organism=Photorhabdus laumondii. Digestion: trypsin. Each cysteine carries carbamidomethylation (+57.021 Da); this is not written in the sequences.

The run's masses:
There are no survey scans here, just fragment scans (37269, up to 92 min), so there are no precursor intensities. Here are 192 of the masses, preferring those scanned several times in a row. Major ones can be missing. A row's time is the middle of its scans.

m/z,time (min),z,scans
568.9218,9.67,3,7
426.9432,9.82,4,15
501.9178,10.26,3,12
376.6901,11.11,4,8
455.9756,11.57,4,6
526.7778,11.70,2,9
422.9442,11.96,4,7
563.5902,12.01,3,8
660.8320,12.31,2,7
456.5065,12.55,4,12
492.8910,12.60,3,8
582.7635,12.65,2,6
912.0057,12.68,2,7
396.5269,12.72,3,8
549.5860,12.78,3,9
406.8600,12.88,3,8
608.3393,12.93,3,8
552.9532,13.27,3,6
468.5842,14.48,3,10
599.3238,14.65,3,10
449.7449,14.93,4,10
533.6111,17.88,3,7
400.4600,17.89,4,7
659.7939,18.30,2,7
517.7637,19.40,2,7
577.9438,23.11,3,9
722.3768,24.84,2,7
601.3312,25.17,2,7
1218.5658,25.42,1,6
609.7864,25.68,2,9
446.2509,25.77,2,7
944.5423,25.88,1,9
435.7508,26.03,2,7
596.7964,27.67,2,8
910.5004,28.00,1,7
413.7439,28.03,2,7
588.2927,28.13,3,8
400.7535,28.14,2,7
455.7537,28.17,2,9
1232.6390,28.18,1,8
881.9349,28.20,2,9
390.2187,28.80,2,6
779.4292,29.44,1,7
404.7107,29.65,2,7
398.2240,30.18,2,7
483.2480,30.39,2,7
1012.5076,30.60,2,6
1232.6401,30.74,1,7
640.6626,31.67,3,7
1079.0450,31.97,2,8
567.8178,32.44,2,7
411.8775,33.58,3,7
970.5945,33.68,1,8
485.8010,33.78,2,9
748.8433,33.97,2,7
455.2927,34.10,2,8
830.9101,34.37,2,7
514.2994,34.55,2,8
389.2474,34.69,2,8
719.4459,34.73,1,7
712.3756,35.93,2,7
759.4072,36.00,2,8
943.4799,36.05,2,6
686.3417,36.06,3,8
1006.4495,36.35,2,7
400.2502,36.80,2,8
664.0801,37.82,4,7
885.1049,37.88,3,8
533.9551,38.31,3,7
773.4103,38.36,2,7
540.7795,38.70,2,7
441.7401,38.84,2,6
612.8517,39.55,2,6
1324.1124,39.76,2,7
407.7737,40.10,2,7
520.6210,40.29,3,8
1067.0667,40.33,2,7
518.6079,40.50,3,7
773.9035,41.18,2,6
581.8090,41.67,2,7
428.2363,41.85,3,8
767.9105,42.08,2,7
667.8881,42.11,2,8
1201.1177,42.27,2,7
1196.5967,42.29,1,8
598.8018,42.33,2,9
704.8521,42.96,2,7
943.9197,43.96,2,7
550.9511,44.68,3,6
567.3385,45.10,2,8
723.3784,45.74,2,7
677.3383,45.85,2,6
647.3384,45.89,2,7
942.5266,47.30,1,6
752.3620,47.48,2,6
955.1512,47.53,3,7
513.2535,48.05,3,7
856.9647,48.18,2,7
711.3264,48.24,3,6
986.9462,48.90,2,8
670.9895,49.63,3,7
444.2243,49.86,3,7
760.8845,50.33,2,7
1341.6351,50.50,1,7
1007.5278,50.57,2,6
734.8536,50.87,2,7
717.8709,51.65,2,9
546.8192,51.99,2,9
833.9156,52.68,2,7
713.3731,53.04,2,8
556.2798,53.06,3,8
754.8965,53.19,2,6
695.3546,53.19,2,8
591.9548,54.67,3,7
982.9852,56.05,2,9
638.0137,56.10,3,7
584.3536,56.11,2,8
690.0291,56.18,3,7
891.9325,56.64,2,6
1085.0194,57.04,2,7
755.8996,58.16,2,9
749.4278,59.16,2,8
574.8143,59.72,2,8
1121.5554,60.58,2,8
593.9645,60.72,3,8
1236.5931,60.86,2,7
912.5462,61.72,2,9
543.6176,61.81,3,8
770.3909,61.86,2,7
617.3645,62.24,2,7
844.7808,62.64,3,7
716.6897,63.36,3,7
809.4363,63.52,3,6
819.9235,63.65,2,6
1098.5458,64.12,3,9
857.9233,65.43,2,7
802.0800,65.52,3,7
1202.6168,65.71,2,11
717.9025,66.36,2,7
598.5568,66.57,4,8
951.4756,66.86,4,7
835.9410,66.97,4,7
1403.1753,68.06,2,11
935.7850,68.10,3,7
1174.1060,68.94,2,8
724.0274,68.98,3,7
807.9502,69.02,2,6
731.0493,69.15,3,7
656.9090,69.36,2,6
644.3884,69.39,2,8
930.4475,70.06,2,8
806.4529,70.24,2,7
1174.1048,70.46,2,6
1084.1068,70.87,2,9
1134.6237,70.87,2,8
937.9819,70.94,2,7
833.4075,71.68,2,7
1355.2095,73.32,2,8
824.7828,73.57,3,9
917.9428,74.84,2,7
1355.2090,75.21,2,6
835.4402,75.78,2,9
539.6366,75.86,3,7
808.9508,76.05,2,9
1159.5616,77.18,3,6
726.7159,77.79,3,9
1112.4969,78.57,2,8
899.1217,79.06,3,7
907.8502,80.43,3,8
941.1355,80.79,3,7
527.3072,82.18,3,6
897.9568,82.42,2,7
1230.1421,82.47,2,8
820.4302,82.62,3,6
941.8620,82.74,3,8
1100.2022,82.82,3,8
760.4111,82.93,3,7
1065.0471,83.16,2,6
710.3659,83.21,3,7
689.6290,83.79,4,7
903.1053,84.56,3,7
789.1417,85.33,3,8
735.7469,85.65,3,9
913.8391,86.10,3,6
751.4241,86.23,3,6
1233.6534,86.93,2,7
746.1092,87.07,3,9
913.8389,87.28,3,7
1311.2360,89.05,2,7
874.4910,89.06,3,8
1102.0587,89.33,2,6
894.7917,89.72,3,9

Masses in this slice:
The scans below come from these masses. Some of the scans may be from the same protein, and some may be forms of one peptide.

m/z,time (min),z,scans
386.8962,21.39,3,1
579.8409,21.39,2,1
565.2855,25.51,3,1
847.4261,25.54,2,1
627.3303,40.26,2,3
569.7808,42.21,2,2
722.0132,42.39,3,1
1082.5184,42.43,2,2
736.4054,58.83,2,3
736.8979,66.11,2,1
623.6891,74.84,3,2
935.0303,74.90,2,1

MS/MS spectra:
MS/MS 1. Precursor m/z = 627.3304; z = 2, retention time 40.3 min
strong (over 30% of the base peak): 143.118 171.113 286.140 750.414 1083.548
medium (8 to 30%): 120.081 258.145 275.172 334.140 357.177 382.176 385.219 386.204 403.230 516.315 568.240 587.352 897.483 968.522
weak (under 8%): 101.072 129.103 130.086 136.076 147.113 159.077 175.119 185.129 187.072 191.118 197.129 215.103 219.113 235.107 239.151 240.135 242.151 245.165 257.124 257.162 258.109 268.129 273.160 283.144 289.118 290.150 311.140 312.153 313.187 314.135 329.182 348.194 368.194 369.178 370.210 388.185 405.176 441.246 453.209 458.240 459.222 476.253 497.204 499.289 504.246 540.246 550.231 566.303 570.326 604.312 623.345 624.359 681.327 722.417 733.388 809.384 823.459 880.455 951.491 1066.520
Putative IDs:
1) AVDAFYALQQK | 99%
Ion assignments:
- immonium Q, 101.072
- immonium F, 120.081
- y1-H2O, 129.103
- y1-NH3, 130.086
- immonium Y, 136.076
- a2, 143.118
- y1, 147.113
- int(DA-CO), 159.077
- b2, 171.113
- int(AL), 185.129
- int(DA), 187.072
- int(AF-CO), 191.118
- int(VD), 215.103
- int(AF), 219.113
- int(YA), 235.107
- int(LQ), 242.151
- int(QQ), 257.124
- y2-H2O, 257.162
- a3, 258.145
- b3-H2O, 268.129
- y2, 275.172
- int(FY-CO), 283.144
- b3, 286.140
- int(FY), 311.140
- int(ALQ), 313.187
- a4, 329.182
- int(DAF), 334.140
- int(YAL), 348.194
- b4, 357.177
- int(LQQ), 370.210
- int(AFY), 382.176
- y3-H2O, 385.219
- y3-NH3, 386.204
- y3, 403.230
- int(ALQQ), 441.246
- int(AFYA), 453.209
- y8-NH3++, 476.253
- int(DAFY), 497.204
- y4-NH3, 499.289
- b5, 504.246
- y4, 516.315
- y5-NH3, 570.326
- y5, 587.352
- y6-NH3, 733.388
- y6, 750.414
- y7-NH3, 880.455
- y7, 897.483
- y8-NH3, 951.491
- y8, 968.522
- y9-NH3, 1066.520
- y9, 1083.548

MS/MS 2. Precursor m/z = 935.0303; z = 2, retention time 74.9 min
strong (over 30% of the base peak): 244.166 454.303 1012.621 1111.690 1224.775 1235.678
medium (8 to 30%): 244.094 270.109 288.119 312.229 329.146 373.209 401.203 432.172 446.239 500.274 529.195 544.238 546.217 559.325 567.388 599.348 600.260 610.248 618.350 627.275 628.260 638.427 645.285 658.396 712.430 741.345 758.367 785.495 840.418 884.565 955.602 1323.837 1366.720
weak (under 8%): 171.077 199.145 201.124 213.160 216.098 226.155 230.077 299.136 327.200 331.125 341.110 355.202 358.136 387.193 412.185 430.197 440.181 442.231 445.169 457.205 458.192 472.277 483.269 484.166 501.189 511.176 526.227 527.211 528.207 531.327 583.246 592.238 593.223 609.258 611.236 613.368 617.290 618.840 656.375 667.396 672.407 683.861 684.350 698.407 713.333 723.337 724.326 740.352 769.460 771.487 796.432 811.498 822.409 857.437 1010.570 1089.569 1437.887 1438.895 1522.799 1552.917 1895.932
Putative IDs:
1) TSQDNVLVGAVFALPLPK | 99%
Ion assignments:
- b2-H2O, 171.077
- int(VL), 213.160
- int(SQ), 216.098
- y2-H2O, 226.155
- int(DN), 230.077
- int(QD), 244.094
- y2, 244.166
- b3-H2O, 299.136
- int(VLV), 312.229
- int(NVL), 327.200
- int(DNV), 329.146
- int(SQD), 331.125
- int(QDN), 358.136
- b4, 432.172
- int(DNVL), 442.231
- int(SQDN), 445.169
- y4, 454.303
- int(QDNV), 457.205
- b5-H2O, 528.207
- b5-NH3, 529.195
- b5, 546.217
- y5, 567.388
- a6, 617.290
- b6-H2O, 627.275
- b6-NH3, 628.260
- y6, 638.427
- b6, 645.285
- b7-NH3, 741.345
- b7, 758.367
- y7, 785.495
- b8-NH3, 840.418
- b8, 857.437
- y8, 884.565
- y9, 955.602
- y10, 1012.621
- y11, 1111.690
- y12, 1224.775
- y13, 1323.837
- y14, 1437.887
- y14 M+1, 1438.895
- y15, 1552.917
Likely co-fragmented peptide: ATDIVVLVVAADDGVMPQTIEAIQHAK, charge 3, m/z 935.50; its peaks: b3 288.119, b4 401.203, y4 483.269, b5 500.274, b6 599.348, y6 667.396, b7 712.430, y7 796.432, b8 811.498, y9 1010.570, y11 1235.678, y12 1366.720, y14 1522.799

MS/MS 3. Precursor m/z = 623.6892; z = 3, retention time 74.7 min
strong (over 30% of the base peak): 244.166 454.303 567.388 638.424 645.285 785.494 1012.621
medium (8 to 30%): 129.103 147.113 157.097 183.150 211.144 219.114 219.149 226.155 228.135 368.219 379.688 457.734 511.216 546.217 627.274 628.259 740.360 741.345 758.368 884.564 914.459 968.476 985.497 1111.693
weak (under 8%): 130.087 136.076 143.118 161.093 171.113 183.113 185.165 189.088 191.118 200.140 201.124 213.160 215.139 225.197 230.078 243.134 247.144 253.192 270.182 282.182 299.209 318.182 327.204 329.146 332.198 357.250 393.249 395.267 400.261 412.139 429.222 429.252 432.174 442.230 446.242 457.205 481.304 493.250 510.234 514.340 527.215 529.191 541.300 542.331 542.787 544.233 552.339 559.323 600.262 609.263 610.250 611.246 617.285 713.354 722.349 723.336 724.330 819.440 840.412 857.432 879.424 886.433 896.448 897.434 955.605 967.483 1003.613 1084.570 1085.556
Same neutral mass as scan 2, at another charge and at about the same time. The peaks in common include that scan's y4, y5, y6, y7, y8, y9, y10 and y11.
Putative IDs:
1) TSQDNVLVGAVFALPLPK | 99%
Ion assignments:
- y1-H2O, 129.103
- y1-NH3, 130.087
- int(AV-CO), 143.118
- y1, 147.113
- int(VG), 157.097
- a2, 161.093
- int(AV), 171.113
- int(LP-CO), 183.150
- int(VL-CO), 185.165
- b2, 189.088
- int(FA-CO), 191.118
- int(LP), 211.144
- int(VL), 213.160
- int(FA), 219.114
- int(VF-CO), 219.149
- y2-H2O, 226.155
- int(VGA), 228.135
- int(DN), 230.078
- y2, 244.166
- int(VF), 247.144
- int(LVG), 270.182
- int(ALP), 282.182
- int(AVF), 318.182
- int(NVL), 327.204
- int(DNV), 329.146
- int(FAL), 332.198
- y3, 357.250
- y7++, 393.249
- int(ALPL), 395.267
- int(FALP), 429.252
- b4, 432.174
- int(DNVL), 442.230
- y4, 454.303
- int(QDNV), 457.205
- b5-NH3, 529.191
- b5, 546.217
- y5, 567.388
- a6, 617.285
- b6-H2O, 627.274
- b6-NH3, 628.259
- y6, 638.424
- b6, 645.285
- b7-H2O, 740.360
- b7-NH3, 741.345
- b7, 758.368
- y7, 785.494
- b8-NH3, 840.412
- b8, 857.432
- y8, 884.564
- b9-H2O, 896.448
- b9-NH3, 897.434
- b9, 914.459
- y9, 955.605
- b10-H2O, 967.483
- b10-NH3, 968.476
- b10, 985.497
- y10, 1012.621
- b11, 1084.570
- b11 M+1, 1085.556
- y11, 1111.693

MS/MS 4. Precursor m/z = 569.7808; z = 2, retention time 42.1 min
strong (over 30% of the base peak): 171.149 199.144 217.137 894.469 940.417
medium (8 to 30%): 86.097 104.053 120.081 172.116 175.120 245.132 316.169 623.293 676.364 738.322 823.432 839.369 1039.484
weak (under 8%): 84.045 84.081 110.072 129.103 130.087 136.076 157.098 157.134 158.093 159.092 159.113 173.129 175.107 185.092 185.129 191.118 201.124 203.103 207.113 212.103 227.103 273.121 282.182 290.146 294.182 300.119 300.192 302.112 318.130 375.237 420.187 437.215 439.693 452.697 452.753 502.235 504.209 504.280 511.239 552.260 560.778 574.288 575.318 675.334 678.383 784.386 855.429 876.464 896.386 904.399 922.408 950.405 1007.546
Putative IDs:
1) VVTTDWFDR | 99%
Ion assignments:
- immonium F, 120.081
- y1-NH3, 158.093
- immonium W, 159.092
- a2, 171.149
- int(VT-CO), 173.129
- int(TT-CO), 175.107
- y1, 175.120
- int(TT-H2O), 185.092
- b2, 199.144
- int(VT), 201.124
- int(TT), 203.103
- y2-NH3, 273.121
- b3-H2O, 282.182
- y2, 290.146
- int(TTD-H2O), 300.119
- b3, 300.192
- int(DW), 302.112
- int(TTD), 318.130
- y6++, 420.187
- y3, 437.215
- int(TTDW), 504.209
- y8-H2O++, 511.239
- p-H2O++, 560.778
- y4, 623.293
- y5, 738.322
- y6, 839.369
- y7-H2O, 922.408
- y7, 940.417
- y8, 1039.484

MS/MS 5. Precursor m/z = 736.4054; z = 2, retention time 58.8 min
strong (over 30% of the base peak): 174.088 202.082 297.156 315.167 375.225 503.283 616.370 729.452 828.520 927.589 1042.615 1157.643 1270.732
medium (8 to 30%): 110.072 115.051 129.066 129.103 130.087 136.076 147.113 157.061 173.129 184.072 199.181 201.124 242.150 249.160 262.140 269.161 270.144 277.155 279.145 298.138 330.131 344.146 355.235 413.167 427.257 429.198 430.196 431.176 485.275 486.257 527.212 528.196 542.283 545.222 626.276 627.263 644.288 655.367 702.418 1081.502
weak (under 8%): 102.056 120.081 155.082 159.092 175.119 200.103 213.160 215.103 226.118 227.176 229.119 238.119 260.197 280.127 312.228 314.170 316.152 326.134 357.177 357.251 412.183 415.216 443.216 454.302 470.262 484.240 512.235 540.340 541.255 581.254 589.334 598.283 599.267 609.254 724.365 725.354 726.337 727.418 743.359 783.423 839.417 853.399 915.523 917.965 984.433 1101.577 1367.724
Putative IDs:
1) NSLDDVVLIQLDK | 99%
Ion assignments:
- y1-H2O, 129.103
- y1-NH3, 130.087
- y1, 147.113
- int(SL-CO), 173.129
- a2, 174.088
- b2-H2O, 184.072
- int(LI-CO), 199.181
- int(SL), 201.124
- b2, 202.082
- int(VL), 213.160
- int(DV), 215.103
- int(LI), 227.176
- int(LD), 229.119
- int(IQ), 242.150
- y2, 262.140
- b3-H2O, 297.156
- b3-NH3, 298.138
- int(VVL), 312.228
- int(DVV), 314.170
- b3, 315.167
- int(SLD), 316.152
- int(DDV), 330.131
- int(LDD), 344.146
- int(LIQ), 355.235
- int(QLD), 357.177
- y3, 375.225
- b4-H2O, 412.183
- b4-NH3, 413.167
- int(DVVL), 427.257
- int(DDVV), 429.198
- b4, 430.196
- int(SLDD), 431.176
- int(LDDV), 443.216
- int(VLIQ), 454.302
- int(IQLD), 470.262
- y4-H2O, 485.275
- y4-NH3, 486.257
- y4, 503.283
- b5-H2O, 527.212
- b5-NH3, 528.196
- b5, 545.222
- y5, 616.370
- b6-H2O, 626.276
- b6-NH3, 627.263
- b6, 644.288
- b7-H2O, 725.354
- b7-NH3, 726.337
- y6, 729.452
- b7, 743.359
- y7, 828.520
- b8-NH3, 839.417
- y8, 927.589
- y9, 1042.615
- y10, 1157.643
- y11, 1270.732

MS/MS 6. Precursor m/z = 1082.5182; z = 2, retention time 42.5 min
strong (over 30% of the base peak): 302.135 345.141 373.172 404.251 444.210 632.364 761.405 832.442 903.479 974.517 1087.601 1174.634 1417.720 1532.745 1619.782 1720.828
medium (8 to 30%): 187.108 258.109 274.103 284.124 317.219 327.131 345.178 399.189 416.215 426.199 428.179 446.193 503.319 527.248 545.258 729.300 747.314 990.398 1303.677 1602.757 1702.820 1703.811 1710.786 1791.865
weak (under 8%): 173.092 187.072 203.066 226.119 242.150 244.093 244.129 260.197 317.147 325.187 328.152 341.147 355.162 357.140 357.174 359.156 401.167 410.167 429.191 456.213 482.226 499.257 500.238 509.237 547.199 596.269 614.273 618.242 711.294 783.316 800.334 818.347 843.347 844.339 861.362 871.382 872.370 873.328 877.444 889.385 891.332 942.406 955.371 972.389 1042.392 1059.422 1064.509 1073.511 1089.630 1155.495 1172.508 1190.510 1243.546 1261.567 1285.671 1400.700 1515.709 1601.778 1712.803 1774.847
Putative IDs:
1) VSDAATSDNESLAAAEEVSGIK | 99%
Ion assignments:
- int(AT), 173.092
- int(DA), 187.072
- b2, 187.108
- int(SD), 203.066
- int(AAT-H2O), 226.119
- int(NE), 244.093
- int(AAT), 244.129
- int(DAA), 258.109
- y2, 260.197
- int(SDA), 274.103
- b3-H2O, 284.124
- b3, 302.135
- y3, 317.219
- int(SDAA), 345.141
- a4, 345.178
- b4-H2O, 355.162
- int(DAAT), 359.156
- b4, 373.172
- int(AAEE), 401.167
- y4, 404.251
- a5, 416.215
- b5-H2O, 426.199
- b5, 444.210
- y5, 503.319
- b6-H2O, 527.248
- b6, 545.258
- b7-H2O, 614.273
- y6, 632.364
- b8-H2O, 729.300
- b8, 747.314
- y7, 761.405
- y8, 832.442
- b9-H2O, 843.347
- b9-NH3, 844.339
- b9, 861.362
- y9, 903.479
- b10-H2O, 972.389
- y10, 974.517
- b10, 990.398
- b11-H2O, 1059.422
- p-H2O++, 1073.511
- y11, 1087.601
- b12-H2O, 1172.508
- y12, 1174.634
- b12, 1190.510
- b13-H2O, 1243.546
- b13, 1261.567
- y13-H2O, 1285.671
- y13, 1303.677
- y14-NH3, 1400.700
- y14, 1417.720
- y15-NH3, 1515.709
- y15, 1532.745
- y16-H2O, 1601.778
- y16-NH3, 1602.757
- y16, 1619.782
- y17-H2O, 1702.820
- y17-NH3, 1703.811
- y17, 1720.828
- y18-NH3, 1774.847
- y18, 1791.865

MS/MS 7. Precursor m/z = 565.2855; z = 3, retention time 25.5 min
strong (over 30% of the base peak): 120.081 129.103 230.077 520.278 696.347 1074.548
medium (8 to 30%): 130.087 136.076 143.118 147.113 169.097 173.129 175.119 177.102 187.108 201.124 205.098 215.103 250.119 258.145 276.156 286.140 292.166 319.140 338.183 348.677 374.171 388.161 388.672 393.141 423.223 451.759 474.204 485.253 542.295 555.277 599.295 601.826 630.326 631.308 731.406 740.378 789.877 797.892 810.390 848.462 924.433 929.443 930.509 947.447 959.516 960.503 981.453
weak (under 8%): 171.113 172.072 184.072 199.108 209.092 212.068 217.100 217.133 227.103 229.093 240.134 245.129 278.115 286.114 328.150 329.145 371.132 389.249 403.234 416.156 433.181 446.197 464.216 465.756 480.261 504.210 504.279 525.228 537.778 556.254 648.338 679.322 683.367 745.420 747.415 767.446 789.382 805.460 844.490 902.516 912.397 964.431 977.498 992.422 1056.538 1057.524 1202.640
Putative IDs:
1) VDNYKPETVQPFEK | 99%
Ion assignments:
- immonium F, 120.081
- y1-H2O, 129.103
- y1-NH3, 130.087
- immonium Y, 136.076
- y1, 147.113
- int(TV-CO), 173.129
- a2, 187.108
- int(PE-CO), 199.108
- int(TV), 201.124
- int(PE-H2O), 209.092
- b2, 215.103
- int(PF-CO), 217.133
- int(PE), 227.103
- int(DN), 230.077
- int(PF), 245.129
- int(NY-CO), 250.119
- y2-H2O, 258.145
- y2, 276.156
- int(NY), 278.115
- int(YK), 292.166
- int(PET), 328.150
- b3, 329.145
- int(PFE), 374.171
- int(DNY), 393.141
- y3, 423.223
- b4-H2O, 474.204
- y4, 520.278
- y9++, 537.778
- int(PETVQ), 555.277
- y10++, 601.826
- y5-H2O, 630.326
- y5-NH3, 631.308
- y5, 648.338
- y12++, 740.378
- y13-NH3++, 789.382
- y13-NH3++ M+1, 789.877
- y13++, 797.892
- b8-H2O, 929.443
- b8, 947.447
- y8, 977.498
- y9-H2O, 1056.538
- y9-NH3, 1057.524
- y9, 1074.548
- y10, 1202.640
Likely co-fragmented peptide: GIDLNLDNKK, charge 2, m/z 565.32; its peaks: b2 171.113, b3 286.140, y3 389.249, y4 504.279, y6 731.406, y7 844.490, y8 959.516

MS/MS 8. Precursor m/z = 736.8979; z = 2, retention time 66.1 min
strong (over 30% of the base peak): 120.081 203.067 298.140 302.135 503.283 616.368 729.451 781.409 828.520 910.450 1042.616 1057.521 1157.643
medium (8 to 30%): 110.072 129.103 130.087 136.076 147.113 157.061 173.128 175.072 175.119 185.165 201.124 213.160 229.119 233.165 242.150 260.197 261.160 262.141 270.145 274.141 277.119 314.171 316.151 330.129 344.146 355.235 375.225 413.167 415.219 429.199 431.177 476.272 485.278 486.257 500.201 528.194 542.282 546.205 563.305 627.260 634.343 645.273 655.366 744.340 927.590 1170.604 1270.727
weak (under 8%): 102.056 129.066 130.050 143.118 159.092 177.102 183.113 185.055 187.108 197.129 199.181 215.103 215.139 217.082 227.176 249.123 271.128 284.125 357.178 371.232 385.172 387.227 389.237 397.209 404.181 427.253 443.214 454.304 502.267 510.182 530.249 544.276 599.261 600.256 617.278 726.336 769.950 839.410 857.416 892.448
Relative to scan 5, the neutral mass is about 0.99 Da heavier. Recurring here: scan 5's y4, y5, y6, y7, y8, y9, y10 and y11. Shifted by that mass: that scan's b2 to 203.067, b3 to 316.151, b4 to 431.177, b5 to 546.205, b6 to 645.273.
Putative IDs:
1) N(deam)SLDDVVLIQLDK | 99%
Ion assignments:
- y1-H2O, 129.103
- y1-NH3, 130.087
- y1, 147.113
- int(SL-CO), 173.128
- a2, 175.072
- int(SL-H2O), 183.113
- b2-H2O, 185.055
- int(VL-CO), 185.165
- int(DV-CO), 187.108
- int(LI-CO), 199.181
- int(SL), 201.124
- b2, 203.067
- int(VL), 213.160
- int(DV), 215.103
- int(LI), 227.176
- int(LD), 229.119
- int(IQ), 242.150
- y2, 262.141
- b3-H2O, 298.140
- int(DVV), 314.171
- b3, 316.151
- int(DDV), 330.129
- int(LDD), 344.146
- int(LIQ), 355.235
- int(QLD), 357.178
- y3, 375.225
- b4-H2O, 413.167
- int(DVVL), 427.253
- int(DDVV), 429.199
- b4, 431.177
- int(LDDV), 443.214
- int(VLIQ), 454.304
- y4-H2O, 485.278
- y4-NH3, 486.257
- y4, 503.283
- b5-H2O, 528.194
- b5, 546.205
- y5, 616.368
- a6, 617.278
- b6-H2O, 627.260
- b6, 645.273
- b7-H2O, 726.336
- y6, 729.451
- b7, 744.340
- y7, 828.520
- b8-H2O, 839.410
- y8, 927.590
- y9, 1042.616
- y10, 1157.643
- y11, 1270.727

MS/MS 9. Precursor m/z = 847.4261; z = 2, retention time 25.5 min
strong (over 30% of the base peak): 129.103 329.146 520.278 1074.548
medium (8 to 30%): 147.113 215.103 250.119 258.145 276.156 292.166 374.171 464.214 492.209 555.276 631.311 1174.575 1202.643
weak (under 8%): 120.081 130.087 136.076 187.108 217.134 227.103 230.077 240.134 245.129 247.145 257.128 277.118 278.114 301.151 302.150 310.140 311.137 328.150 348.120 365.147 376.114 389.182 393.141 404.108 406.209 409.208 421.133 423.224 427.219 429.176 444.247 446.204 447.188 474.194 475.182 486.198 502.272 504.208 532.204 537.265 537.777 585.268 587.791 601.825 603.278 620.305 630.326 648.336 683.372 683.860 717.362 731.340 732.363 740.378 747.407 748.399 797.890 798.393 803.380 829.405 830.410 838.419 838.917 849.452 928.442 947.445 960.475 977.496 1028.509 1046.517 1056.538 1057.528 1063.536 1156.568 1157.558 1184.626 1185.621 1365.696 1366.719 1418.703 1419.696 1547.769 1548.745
Same neutral mass as scan 7, at another charge and at about the same time. Recurring here: that scan's y5, y8, y9, y9++, y10, y10++, y12++ and y13++.
Putative IDs:
1) VDNYKPETVQPFEK | 99%
Ion assignments:
- immonium F, 120.081
- y1-H2O, 129.103
- y1-NH3, 130.087
- immonium Y, 136.076
- y1, 147.113
- a2, 187.108
- b2, 215.103
- int(PF-CO), 217.134
- int(PE), 227.103
- int(DN), 230.077
- int(PF), 245.129
- int(NY-CO), 250.119
- y2-H2O, 258.145
- y2, 276.156
- int(FE), 277.118
- int(NY), 278.114
- int(YK), 292.166
- a3, 301.151
- int(PET-H2O), 310.140
- b3-H2O, 311.137
- int(PET), 328.150
- b3, 329.146
- int(PFE), 374.171
- int(DNY), 393.141
- int(NYK), 406.209
- y3, 423.224
- int(PETV), 427.219
- a4, 464.214
- b4-H2O, 474.194
- b4-NH3, 475.182
- b4, 492.209
- y4-H2O, 502.272
- y4, 520.278
- y9++, 537.777
- int(PETVQ), 555.276
- b10++, 587.791
- y10++, 601.825
- b5-NH3, 603.278
- b5, 620.305
- y5-H2O, 630.326
- y5-NH3, 631.311
- y5, 648.336
- b6, 717.362
- y12++, 740.378
- y6, 747.407
- y6 M+1, 748.399
- y13++, 797.890
- y13++ M+1, 798.393
- p-H2O++, 838.419
- p-NH3++, 838.917
- b8, 947.445
- y8-NH3, 960.475
- y8, 977.496
- b9-H2O, 1028.509
- b9, 1046.517
- y9-H2O, 1056.538
- y9-NH3, 1057.528
- y9, 1074.548
- b10-H2O, 1156.568
- b10-NH3, 1157.558
- b10, 1174.575
- y10-H2O, 1184.626
- y10-NH3, 1185.621
- y10, 1202.643
- y11, 1365.696
- y11 M+1, 1366.719
- b12, 1418.703
- b12 M+1, 1419.696

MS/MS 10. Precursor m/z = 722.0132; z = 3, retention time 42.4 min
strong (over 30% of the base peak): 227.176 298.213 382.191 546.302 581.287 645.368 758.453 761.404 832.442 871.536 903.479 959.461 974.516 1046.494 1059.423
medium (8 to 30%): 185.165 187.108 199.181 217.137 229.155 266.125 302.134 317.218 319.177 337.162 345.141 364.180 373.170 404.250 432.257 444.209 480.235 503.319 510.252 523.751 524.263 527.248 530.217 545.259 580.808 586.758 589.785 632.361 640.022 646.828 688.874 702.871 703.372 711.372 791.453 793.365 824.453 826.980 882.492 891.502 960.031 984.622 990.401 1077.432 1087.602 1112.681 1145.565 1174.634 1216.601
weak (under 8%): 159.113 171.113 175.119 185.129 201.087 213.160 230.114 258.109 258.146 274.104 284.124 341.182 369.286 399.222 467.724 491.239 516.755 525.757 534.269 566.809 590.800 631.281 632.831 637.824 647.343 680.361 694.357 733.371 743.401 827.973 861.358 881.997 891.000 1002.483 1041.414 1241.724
The same neutral mass as scan 6, at another charge and at about the same time. Shared peaks include that scan's y5, y6, y7, y8, y9, y10, y11 and y12.
Putative IDs:
1) VSDAATSDNESLAAAEEVSGIK | 99%
Ion assignments:
- y3++, 159.113
- b2, 187.108
- int(DAA), 258.109
- int(SGI), 258.146
- int(SDA), 274.104
- b3-H2O, 284.124
- b3, 302.134
- y3, 317.218
- int(SDAA), 345.141
- b4, 373.170
- y4, 404.250
- b5, 444.209
- y5, 503.319
- b6-H2O, 527.248
- b6, 545.259
- y6, 632.361
- y7-H2O, 743.401
- y7, 761.404
- y8, 832.442
- b9, 861.358
- y9, 903.479
- y10, 974.516
- b10, 990.401
- b11-H2O, 1059.423
- b11, 1077.432
- y11, 1087.602
- y12, 1174.634

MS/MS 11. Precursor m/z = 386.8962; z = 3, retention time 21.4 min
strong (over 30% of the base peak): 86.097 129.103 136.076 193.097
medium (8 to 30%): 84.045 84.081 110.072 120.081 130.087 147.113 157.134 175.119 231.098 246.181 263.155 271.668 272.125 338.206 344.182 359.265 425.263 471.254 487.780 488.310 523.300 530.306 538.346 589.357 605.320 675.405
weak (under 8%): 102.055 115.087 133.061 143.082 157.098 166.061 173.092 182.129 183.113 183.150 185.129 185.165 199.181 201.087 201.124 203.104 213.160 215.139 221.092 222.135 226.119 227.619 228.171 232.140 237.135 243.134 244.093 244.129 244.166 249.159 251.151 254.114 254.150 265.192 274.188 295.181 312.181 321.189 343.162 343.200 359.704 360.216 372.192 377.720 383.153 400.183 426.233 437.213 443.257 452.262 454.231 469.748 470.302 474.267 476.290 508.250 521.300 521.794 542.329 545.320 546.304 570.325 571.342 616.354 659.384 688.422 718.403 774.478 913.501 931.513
Putative IDs:
1) VKDQVTELVK | 99%
Ion assignments:
- immonium E-H2O, 84.045
- immonium K-NH3, 84.081
- immonium L/I, 86.097
- immonium E, 102.055
- y1-H2O, 129.103
- y1-NH3, 130.087
- y1, 147.113
- b4-NH3++, 227.619
- b2, 228.171
- y2, 246.181
- y5++, 295.181
- int(DQV), 343.162
- b3, 343.200
- int(TEL), 344.182
- y3, 359.265
- int(KDQ), 372.192
- a4, 443.257
- b4-NH3, 454.231
- y4-H2O, 470.302
- b4, 471.254
- y4, 488.310
- y9-H2O++, 521.300
- y9-NH3++, 521.794
- y9++, 530.306
- a5, 542.329
- b5, 570.325
- y5-H2O, 571.342
- y5, 589.357
- y6, 688.422
- b8, 913.501
- y8, 931.513

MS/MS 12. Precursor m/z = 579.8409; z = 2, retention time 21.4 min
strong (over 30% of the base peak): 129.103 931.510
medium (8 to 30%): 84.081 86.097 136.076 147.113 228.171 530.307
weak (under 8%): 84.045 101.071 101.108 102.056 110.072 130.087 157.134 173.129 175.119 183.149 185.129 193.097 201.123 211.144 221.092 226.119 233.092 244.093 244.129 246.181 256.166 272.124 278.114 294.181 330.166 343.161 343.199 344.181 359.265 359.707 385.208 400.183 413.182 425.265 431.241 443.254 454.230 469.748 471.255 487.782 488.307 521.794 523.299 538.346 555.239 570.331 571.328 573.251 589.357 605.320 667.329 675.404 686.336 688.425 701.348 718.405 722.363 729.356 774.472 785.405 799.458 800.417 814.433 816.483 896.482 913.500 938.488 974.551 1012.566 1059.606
The same neutral mass as scan 11, in a different charge state and at about the same time. The peaks in common include that scan's y1, y2, y3, y4, y5, y6, y8 and y9++.
Putative IDs:
1) VKDQVTELVK | 99%
Ion assignments:
- immonium E-H2O, 84.045
- immonium K-NH3, 84.081
- immonium L/I, 86.097
- immonium Q, 101.071
- immonium K, 101.108
- immonium E, 102.056
- y1-H2O, 129.103
- y1-NH3, 130.087
- y1, 147.113
- int(VT-CO), 173.129
- int(VT), 201.123
- b2-NH3, 211.144
- b2, 228.171
- int(DQ), 244.093
- int(KD), 244.129
- y2, 246.181
- int(VTE), 330.166
- int(DQV), 343.161
- b3, 343.199
- int(TEL), 344.181
- y3, 359.265
- int(VTEL), 443.254
- b4-NH3, 454.230
- b4, 471.255
- y4, 488.307
- y9-NH3++, 521.794
- y9++, 530.307
- b5, 570.331
- p-NH3++, 571.328
- y5, 589.357
- y6, 688.425
- y7-NH3, 799.458
- b7, 800.417
- y7, 816.483
- b8-NH3, 896.482
- b8, 913.500
- y8, 931.510
- b9, 1012.566
- y9, 1059.606

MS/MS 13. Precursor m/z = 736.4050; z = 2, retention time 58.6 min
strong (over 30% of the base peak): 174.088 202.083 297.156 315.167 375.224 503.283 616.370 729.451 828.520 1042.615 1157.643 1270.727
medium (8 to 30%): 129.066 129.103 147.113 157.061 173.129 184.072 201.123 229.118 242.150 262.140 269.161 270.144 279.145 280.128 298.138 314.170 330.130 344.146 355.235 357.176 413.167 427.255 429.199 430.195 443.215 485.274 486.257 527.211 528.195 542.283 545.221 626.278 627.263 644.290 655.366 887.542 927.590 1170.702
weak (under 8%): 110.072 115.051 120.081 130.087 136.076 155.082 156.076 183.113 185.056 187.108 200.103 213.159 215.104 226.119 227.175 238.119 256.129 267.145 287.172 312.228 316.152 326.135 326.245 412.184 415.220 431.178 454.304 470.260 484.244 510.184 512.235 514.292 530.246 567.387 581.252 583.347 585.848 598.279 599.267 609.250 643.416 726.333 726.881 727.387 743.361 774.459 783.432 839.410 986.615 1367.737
The same precursor as scan 5 and at about the same time. Recurring here: scan 5's y4, y5, y6, y7, y8, y9, y10 and y11.
Putative IDs:
1) NSLDDVVLIQLDK | 99%
Ion assignments:
- y1-H2O, 129.103
- y1-NH3, 130.087
- y1, 147.113
- int(SL-CO), 173.129
- a2, 174.088
- int(SL-H2O), 183.113
- b2-H2O, 184.072
- b2-NH3, 185.056
- int(DV-CO), 187.108
- int(SL), 201.123
- b2, 202.083
- int(VL), 213.159
- int(DV), 215.104
- int(LI), 227.175
- int(LD), 229.118
- int(IQ), 242.150
- y2, 262.140
- a3, 287.172
- b3-H2O, 297.156
- b3-NH3, 298.138
- int(VVL), 312.228
- int(DVV), 314.170
- b3, 315.167
- int(SLD), 316.152
- int(VLI), 326.245
- int(DDV), 330.130
- int(LDD), 344.146
- int(LIQ), 355.235
- int(QLD), 357.176
- y3, 375.224
- b4-H2O, 412.184
- b4-NH3, 413.167
- int(DVVL), 427.255
- int(DDVV), 429.199
- b4, 430.195
- int(SLDD), 431.178
- int(LDDV), 443.215
- int(VLIQ), 454.304
- int(IQLD), 470.260
- y4-H2O, 485.274
- y4-NH3, 486.257
- y4, 503.283
- b5-H2O, 527.211
- b5-NH3, 528.195
- b5, 545.221
- y5, 616.370
- b6-H2O, 626.278
- b6-NH3, 627.263
- b6, 644.290
- b7-NH3, 726.333
- y6, 729.451
- b7, 743.361
- y7, 828.520
- b8-NH3, 839.410
- y8, 927.590
- y9, 1042.615
- y10, 1157.643
- y11, 1270.727

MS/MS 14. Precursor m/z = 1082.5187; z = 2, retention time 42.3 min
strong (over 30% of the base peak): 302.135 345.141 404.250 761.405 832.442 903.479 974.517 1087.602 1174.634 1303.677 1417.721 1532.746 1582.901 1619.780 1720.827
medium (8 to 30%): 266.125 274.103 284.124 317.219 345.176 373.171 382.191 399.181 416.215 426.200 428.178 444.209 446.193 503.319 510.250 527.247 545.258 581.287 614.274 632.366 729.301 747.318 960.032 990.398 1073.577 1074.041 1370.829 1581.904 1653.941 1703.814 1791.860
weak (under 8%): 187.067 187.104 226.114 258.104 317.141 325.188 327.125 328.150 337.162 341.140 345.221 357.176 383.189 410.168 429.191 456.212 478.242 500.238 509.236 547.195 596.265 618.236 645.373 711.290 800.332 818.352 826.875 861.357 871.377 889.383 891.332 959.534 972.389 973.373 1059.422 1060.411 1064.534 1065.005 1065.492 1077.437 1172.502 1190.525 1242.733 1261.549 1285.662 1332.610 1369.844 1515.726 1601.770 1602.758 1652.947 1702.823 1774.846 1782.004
The same precursor as scan 6 and at about the same time. Recurring here: scan 6's y11, y12, y13, y14, y15, y16, y17 and y18.
Putative IDs:
1) VSDAATSDNESLAAAEEVSGIK | 99%
Ion assignments:
- int(DA), 187.067
- int(VS), 187.104
- int(DAA), 258.104
- int(SDA), 274.103
- b3-H2O, 284.124
- b3, 302.135
- y3, 317.219
- int(SDAA), 345.141
- a4, 345.176
- b4, 373.171
- y4, 404.250
- a5, 416.215
- b5-H2O, 426.200
- b5, 444.209
- y5, 503.319
- b6-H2O, 527.247
- b6, 545.258
- b7-H2O, 614.274
- y6, 632.366
- b8-H2O, 729.301
- b8, 747.318
- y7, 761.405
- y8, 832.442
- b9, 861.357
- y9, 903.479
- b10-H2O, 972.389
- b10-NH3, 973.373
- y10, 974.517
- b10, 990.398
- b11-H2O, 1059.422
- b11-NH3, 1060.411
- b11, 1077.437
- y11, 1087.602
- b12-H2O, 1172.502
- y12, 1174.634
- b12, 1190.525
- b13, 1261.549
- y13-H2O, 1285.662
- y13, 1303.677
- y14, 1417.721
- y15-NH3, 1515.726
- y15, 1532.746
- y16-H2O, 1601.770
- y16-NH3, 1602.758
- y16, 1619.780
- y17-H2O, 1702.823
- y17-NH3, 1703.814
- y17, 1720.827
- y18-NH3, 1774.846
- y18, 1791.860

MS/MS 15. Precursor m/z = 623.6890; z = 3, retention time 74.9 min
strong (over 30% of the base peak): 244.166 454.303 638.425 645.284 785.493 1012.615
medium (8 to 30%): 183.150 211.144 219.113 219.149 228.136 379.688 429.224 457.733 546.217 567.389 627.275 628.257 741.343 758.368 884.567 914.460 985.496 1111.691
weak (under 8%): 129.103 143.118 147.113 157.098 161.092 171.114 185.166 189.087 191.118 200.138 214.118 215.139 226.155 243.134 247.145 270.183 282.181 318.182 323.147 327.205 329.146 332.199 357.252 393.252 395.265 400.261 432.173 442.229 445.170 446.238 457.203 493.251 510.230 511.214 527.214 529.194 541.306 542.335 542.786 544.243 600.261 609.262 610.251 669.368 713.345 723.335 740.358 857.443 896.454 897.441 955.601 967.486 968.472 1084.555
Same precursor as scan 3 and at about the same time. Recurring here: scan 3's y5, y6, y7, y7++, y8, y9, y10 and y11.
Putative IDs:
1) TSQDNVLVGAVFALPLPK | 99%
Ion assignments:
- y1-H2O, 129.103
- int(AV-CO), 143.118
- y1, 147.113
- int(VG), 157.098
- a2, 161.092
- int(AV), 171.114
- int(LP-CO), 183.150
- b2, 189.087
- int(FA-CO), 191.118
- int(LP), 211.144
- int(NV), 214.118
- int(FA), 219.113
- int(VF-CO), 219.149
- y2-H2O, 226.155
- int(VGA), 228.136
- y2, 244.166
- int(VF), 247.145
- int(LVG), 270.183
- int(ALP), 282.181
- int(AVF), 318.182
- int(NVL), 327.205
- int(DNV), 329.146
- int(FAL), 332.199
- y3, 357.252
- y7++, 393.252
- int(ALPL), 395.265
- b4, 432.173
- int(DNVL), 442.229
- int(SQDN), 445.170
- y4, 454.303
- int(QDNV), 457.203
- b5-NH3, 529.194
- b5, 546.217
- y5, 567.389
- b6-H2O, 627.275
- b6-NH3, 628.257
- y6, 638.425
- b6, 645.284
- b7-H2O, 740.358
- b7-NH3, 741.343
- b7, 758.368
- y7, 785.493
- b8, 857.443
- y8, 884.567
- b9-H2O, 896.454
- b9-NH3, 897.441
- b9, 914.460
- y9, 955.601
- b10-H2O, 967.486
- b10-NH3, 968.472
- b10, 985.496
- y10, 1012.615
- b11, 1084.555
- y11, 1111.691

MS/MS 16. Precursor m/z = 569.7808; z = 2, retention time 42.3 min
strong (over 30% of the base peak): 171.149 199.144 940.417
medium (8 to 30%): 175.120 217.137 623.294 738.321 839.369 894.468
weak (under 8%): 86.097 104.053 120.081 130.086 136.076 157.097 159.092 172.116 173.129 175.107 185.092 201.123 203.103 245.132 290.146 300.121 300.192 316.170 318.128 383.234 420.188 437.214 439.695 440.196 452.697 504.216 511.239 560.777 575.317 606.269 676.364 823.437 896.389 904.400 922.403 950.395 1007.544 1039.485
The same precursor as scan 4 and at about the same time. The peaks in common include scan 4's y2, y3, y4, y5, y6, y6++, y7 and y8.
Putative IDs:
1) VVTTDWFDR | 99%
Ion assignments:
- immonium F, 120.081
- immonium W, 159.092
- a2, 171.149
- int(VT-CO), 173.129
- int(TT-CO), 175.107
- y1, 175.120
- int(TT-H2O), 185.092
- b2, 199.144
- int(VT), 201.123
- int(TT), 203.103
- y2, 290.146
- int(TTD-H2O), 300.121
- b3, 300.192
- int(TTD), 318.128
- y6++, 420.188
- y3, 437.214
- int(TTDW), 504.216
- y8-H2O++, 511.239
- p-H2O++, 560.777
- y4-NH3, 606.269
- y4, 623.294
- y5, 738.321
- y6, 839.369
- y7-H2O, 922.403
- y7, 940.417
- y8, 1039.485

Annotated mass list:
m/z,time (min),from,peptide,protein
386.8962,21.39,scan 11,VKDQVTELVK,ppiD
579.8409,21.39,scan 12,VKDQVTELVK,ppiD
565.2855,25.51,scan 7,VDNYKPETVQPFEK,ppiD
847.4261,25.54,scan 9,VDNYKPETVQPFEK,ppiD
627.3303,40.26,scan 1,AVDAFYALQQK,ppiD
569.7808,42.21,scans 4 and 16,VVTTDWFDR,ppiD
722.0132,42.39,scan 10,VSDAATSDNESLAAAEEVSGIK,ppiD
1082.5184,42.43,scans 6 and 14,VSDAATSDNESLAAAEEVSGIK,ppiD
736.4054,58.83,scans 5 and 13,NSLDDVVLIQLDK,ppiD
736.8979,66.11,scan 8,N(deam)SLDDVVLIQLDK,ppiD
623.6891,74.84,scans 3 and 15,TSQDNVLVGAVFALPLPK,ppiD
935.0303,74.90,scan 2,TSQDNVLVGAVFALPLPK,ppiD

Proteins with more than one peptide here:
- Scans 1, 2, 3, 4, 5, 6, 7, 8, 9, 10, 11, 12, 13, 14, 15 and 16: 7 peptides of Periplasmic chaperone PpiD (ppiD, A0A6L9JNT7). These scans cover residues 382-423, 470-493, 537-554 and 565-577 of its 623 residues.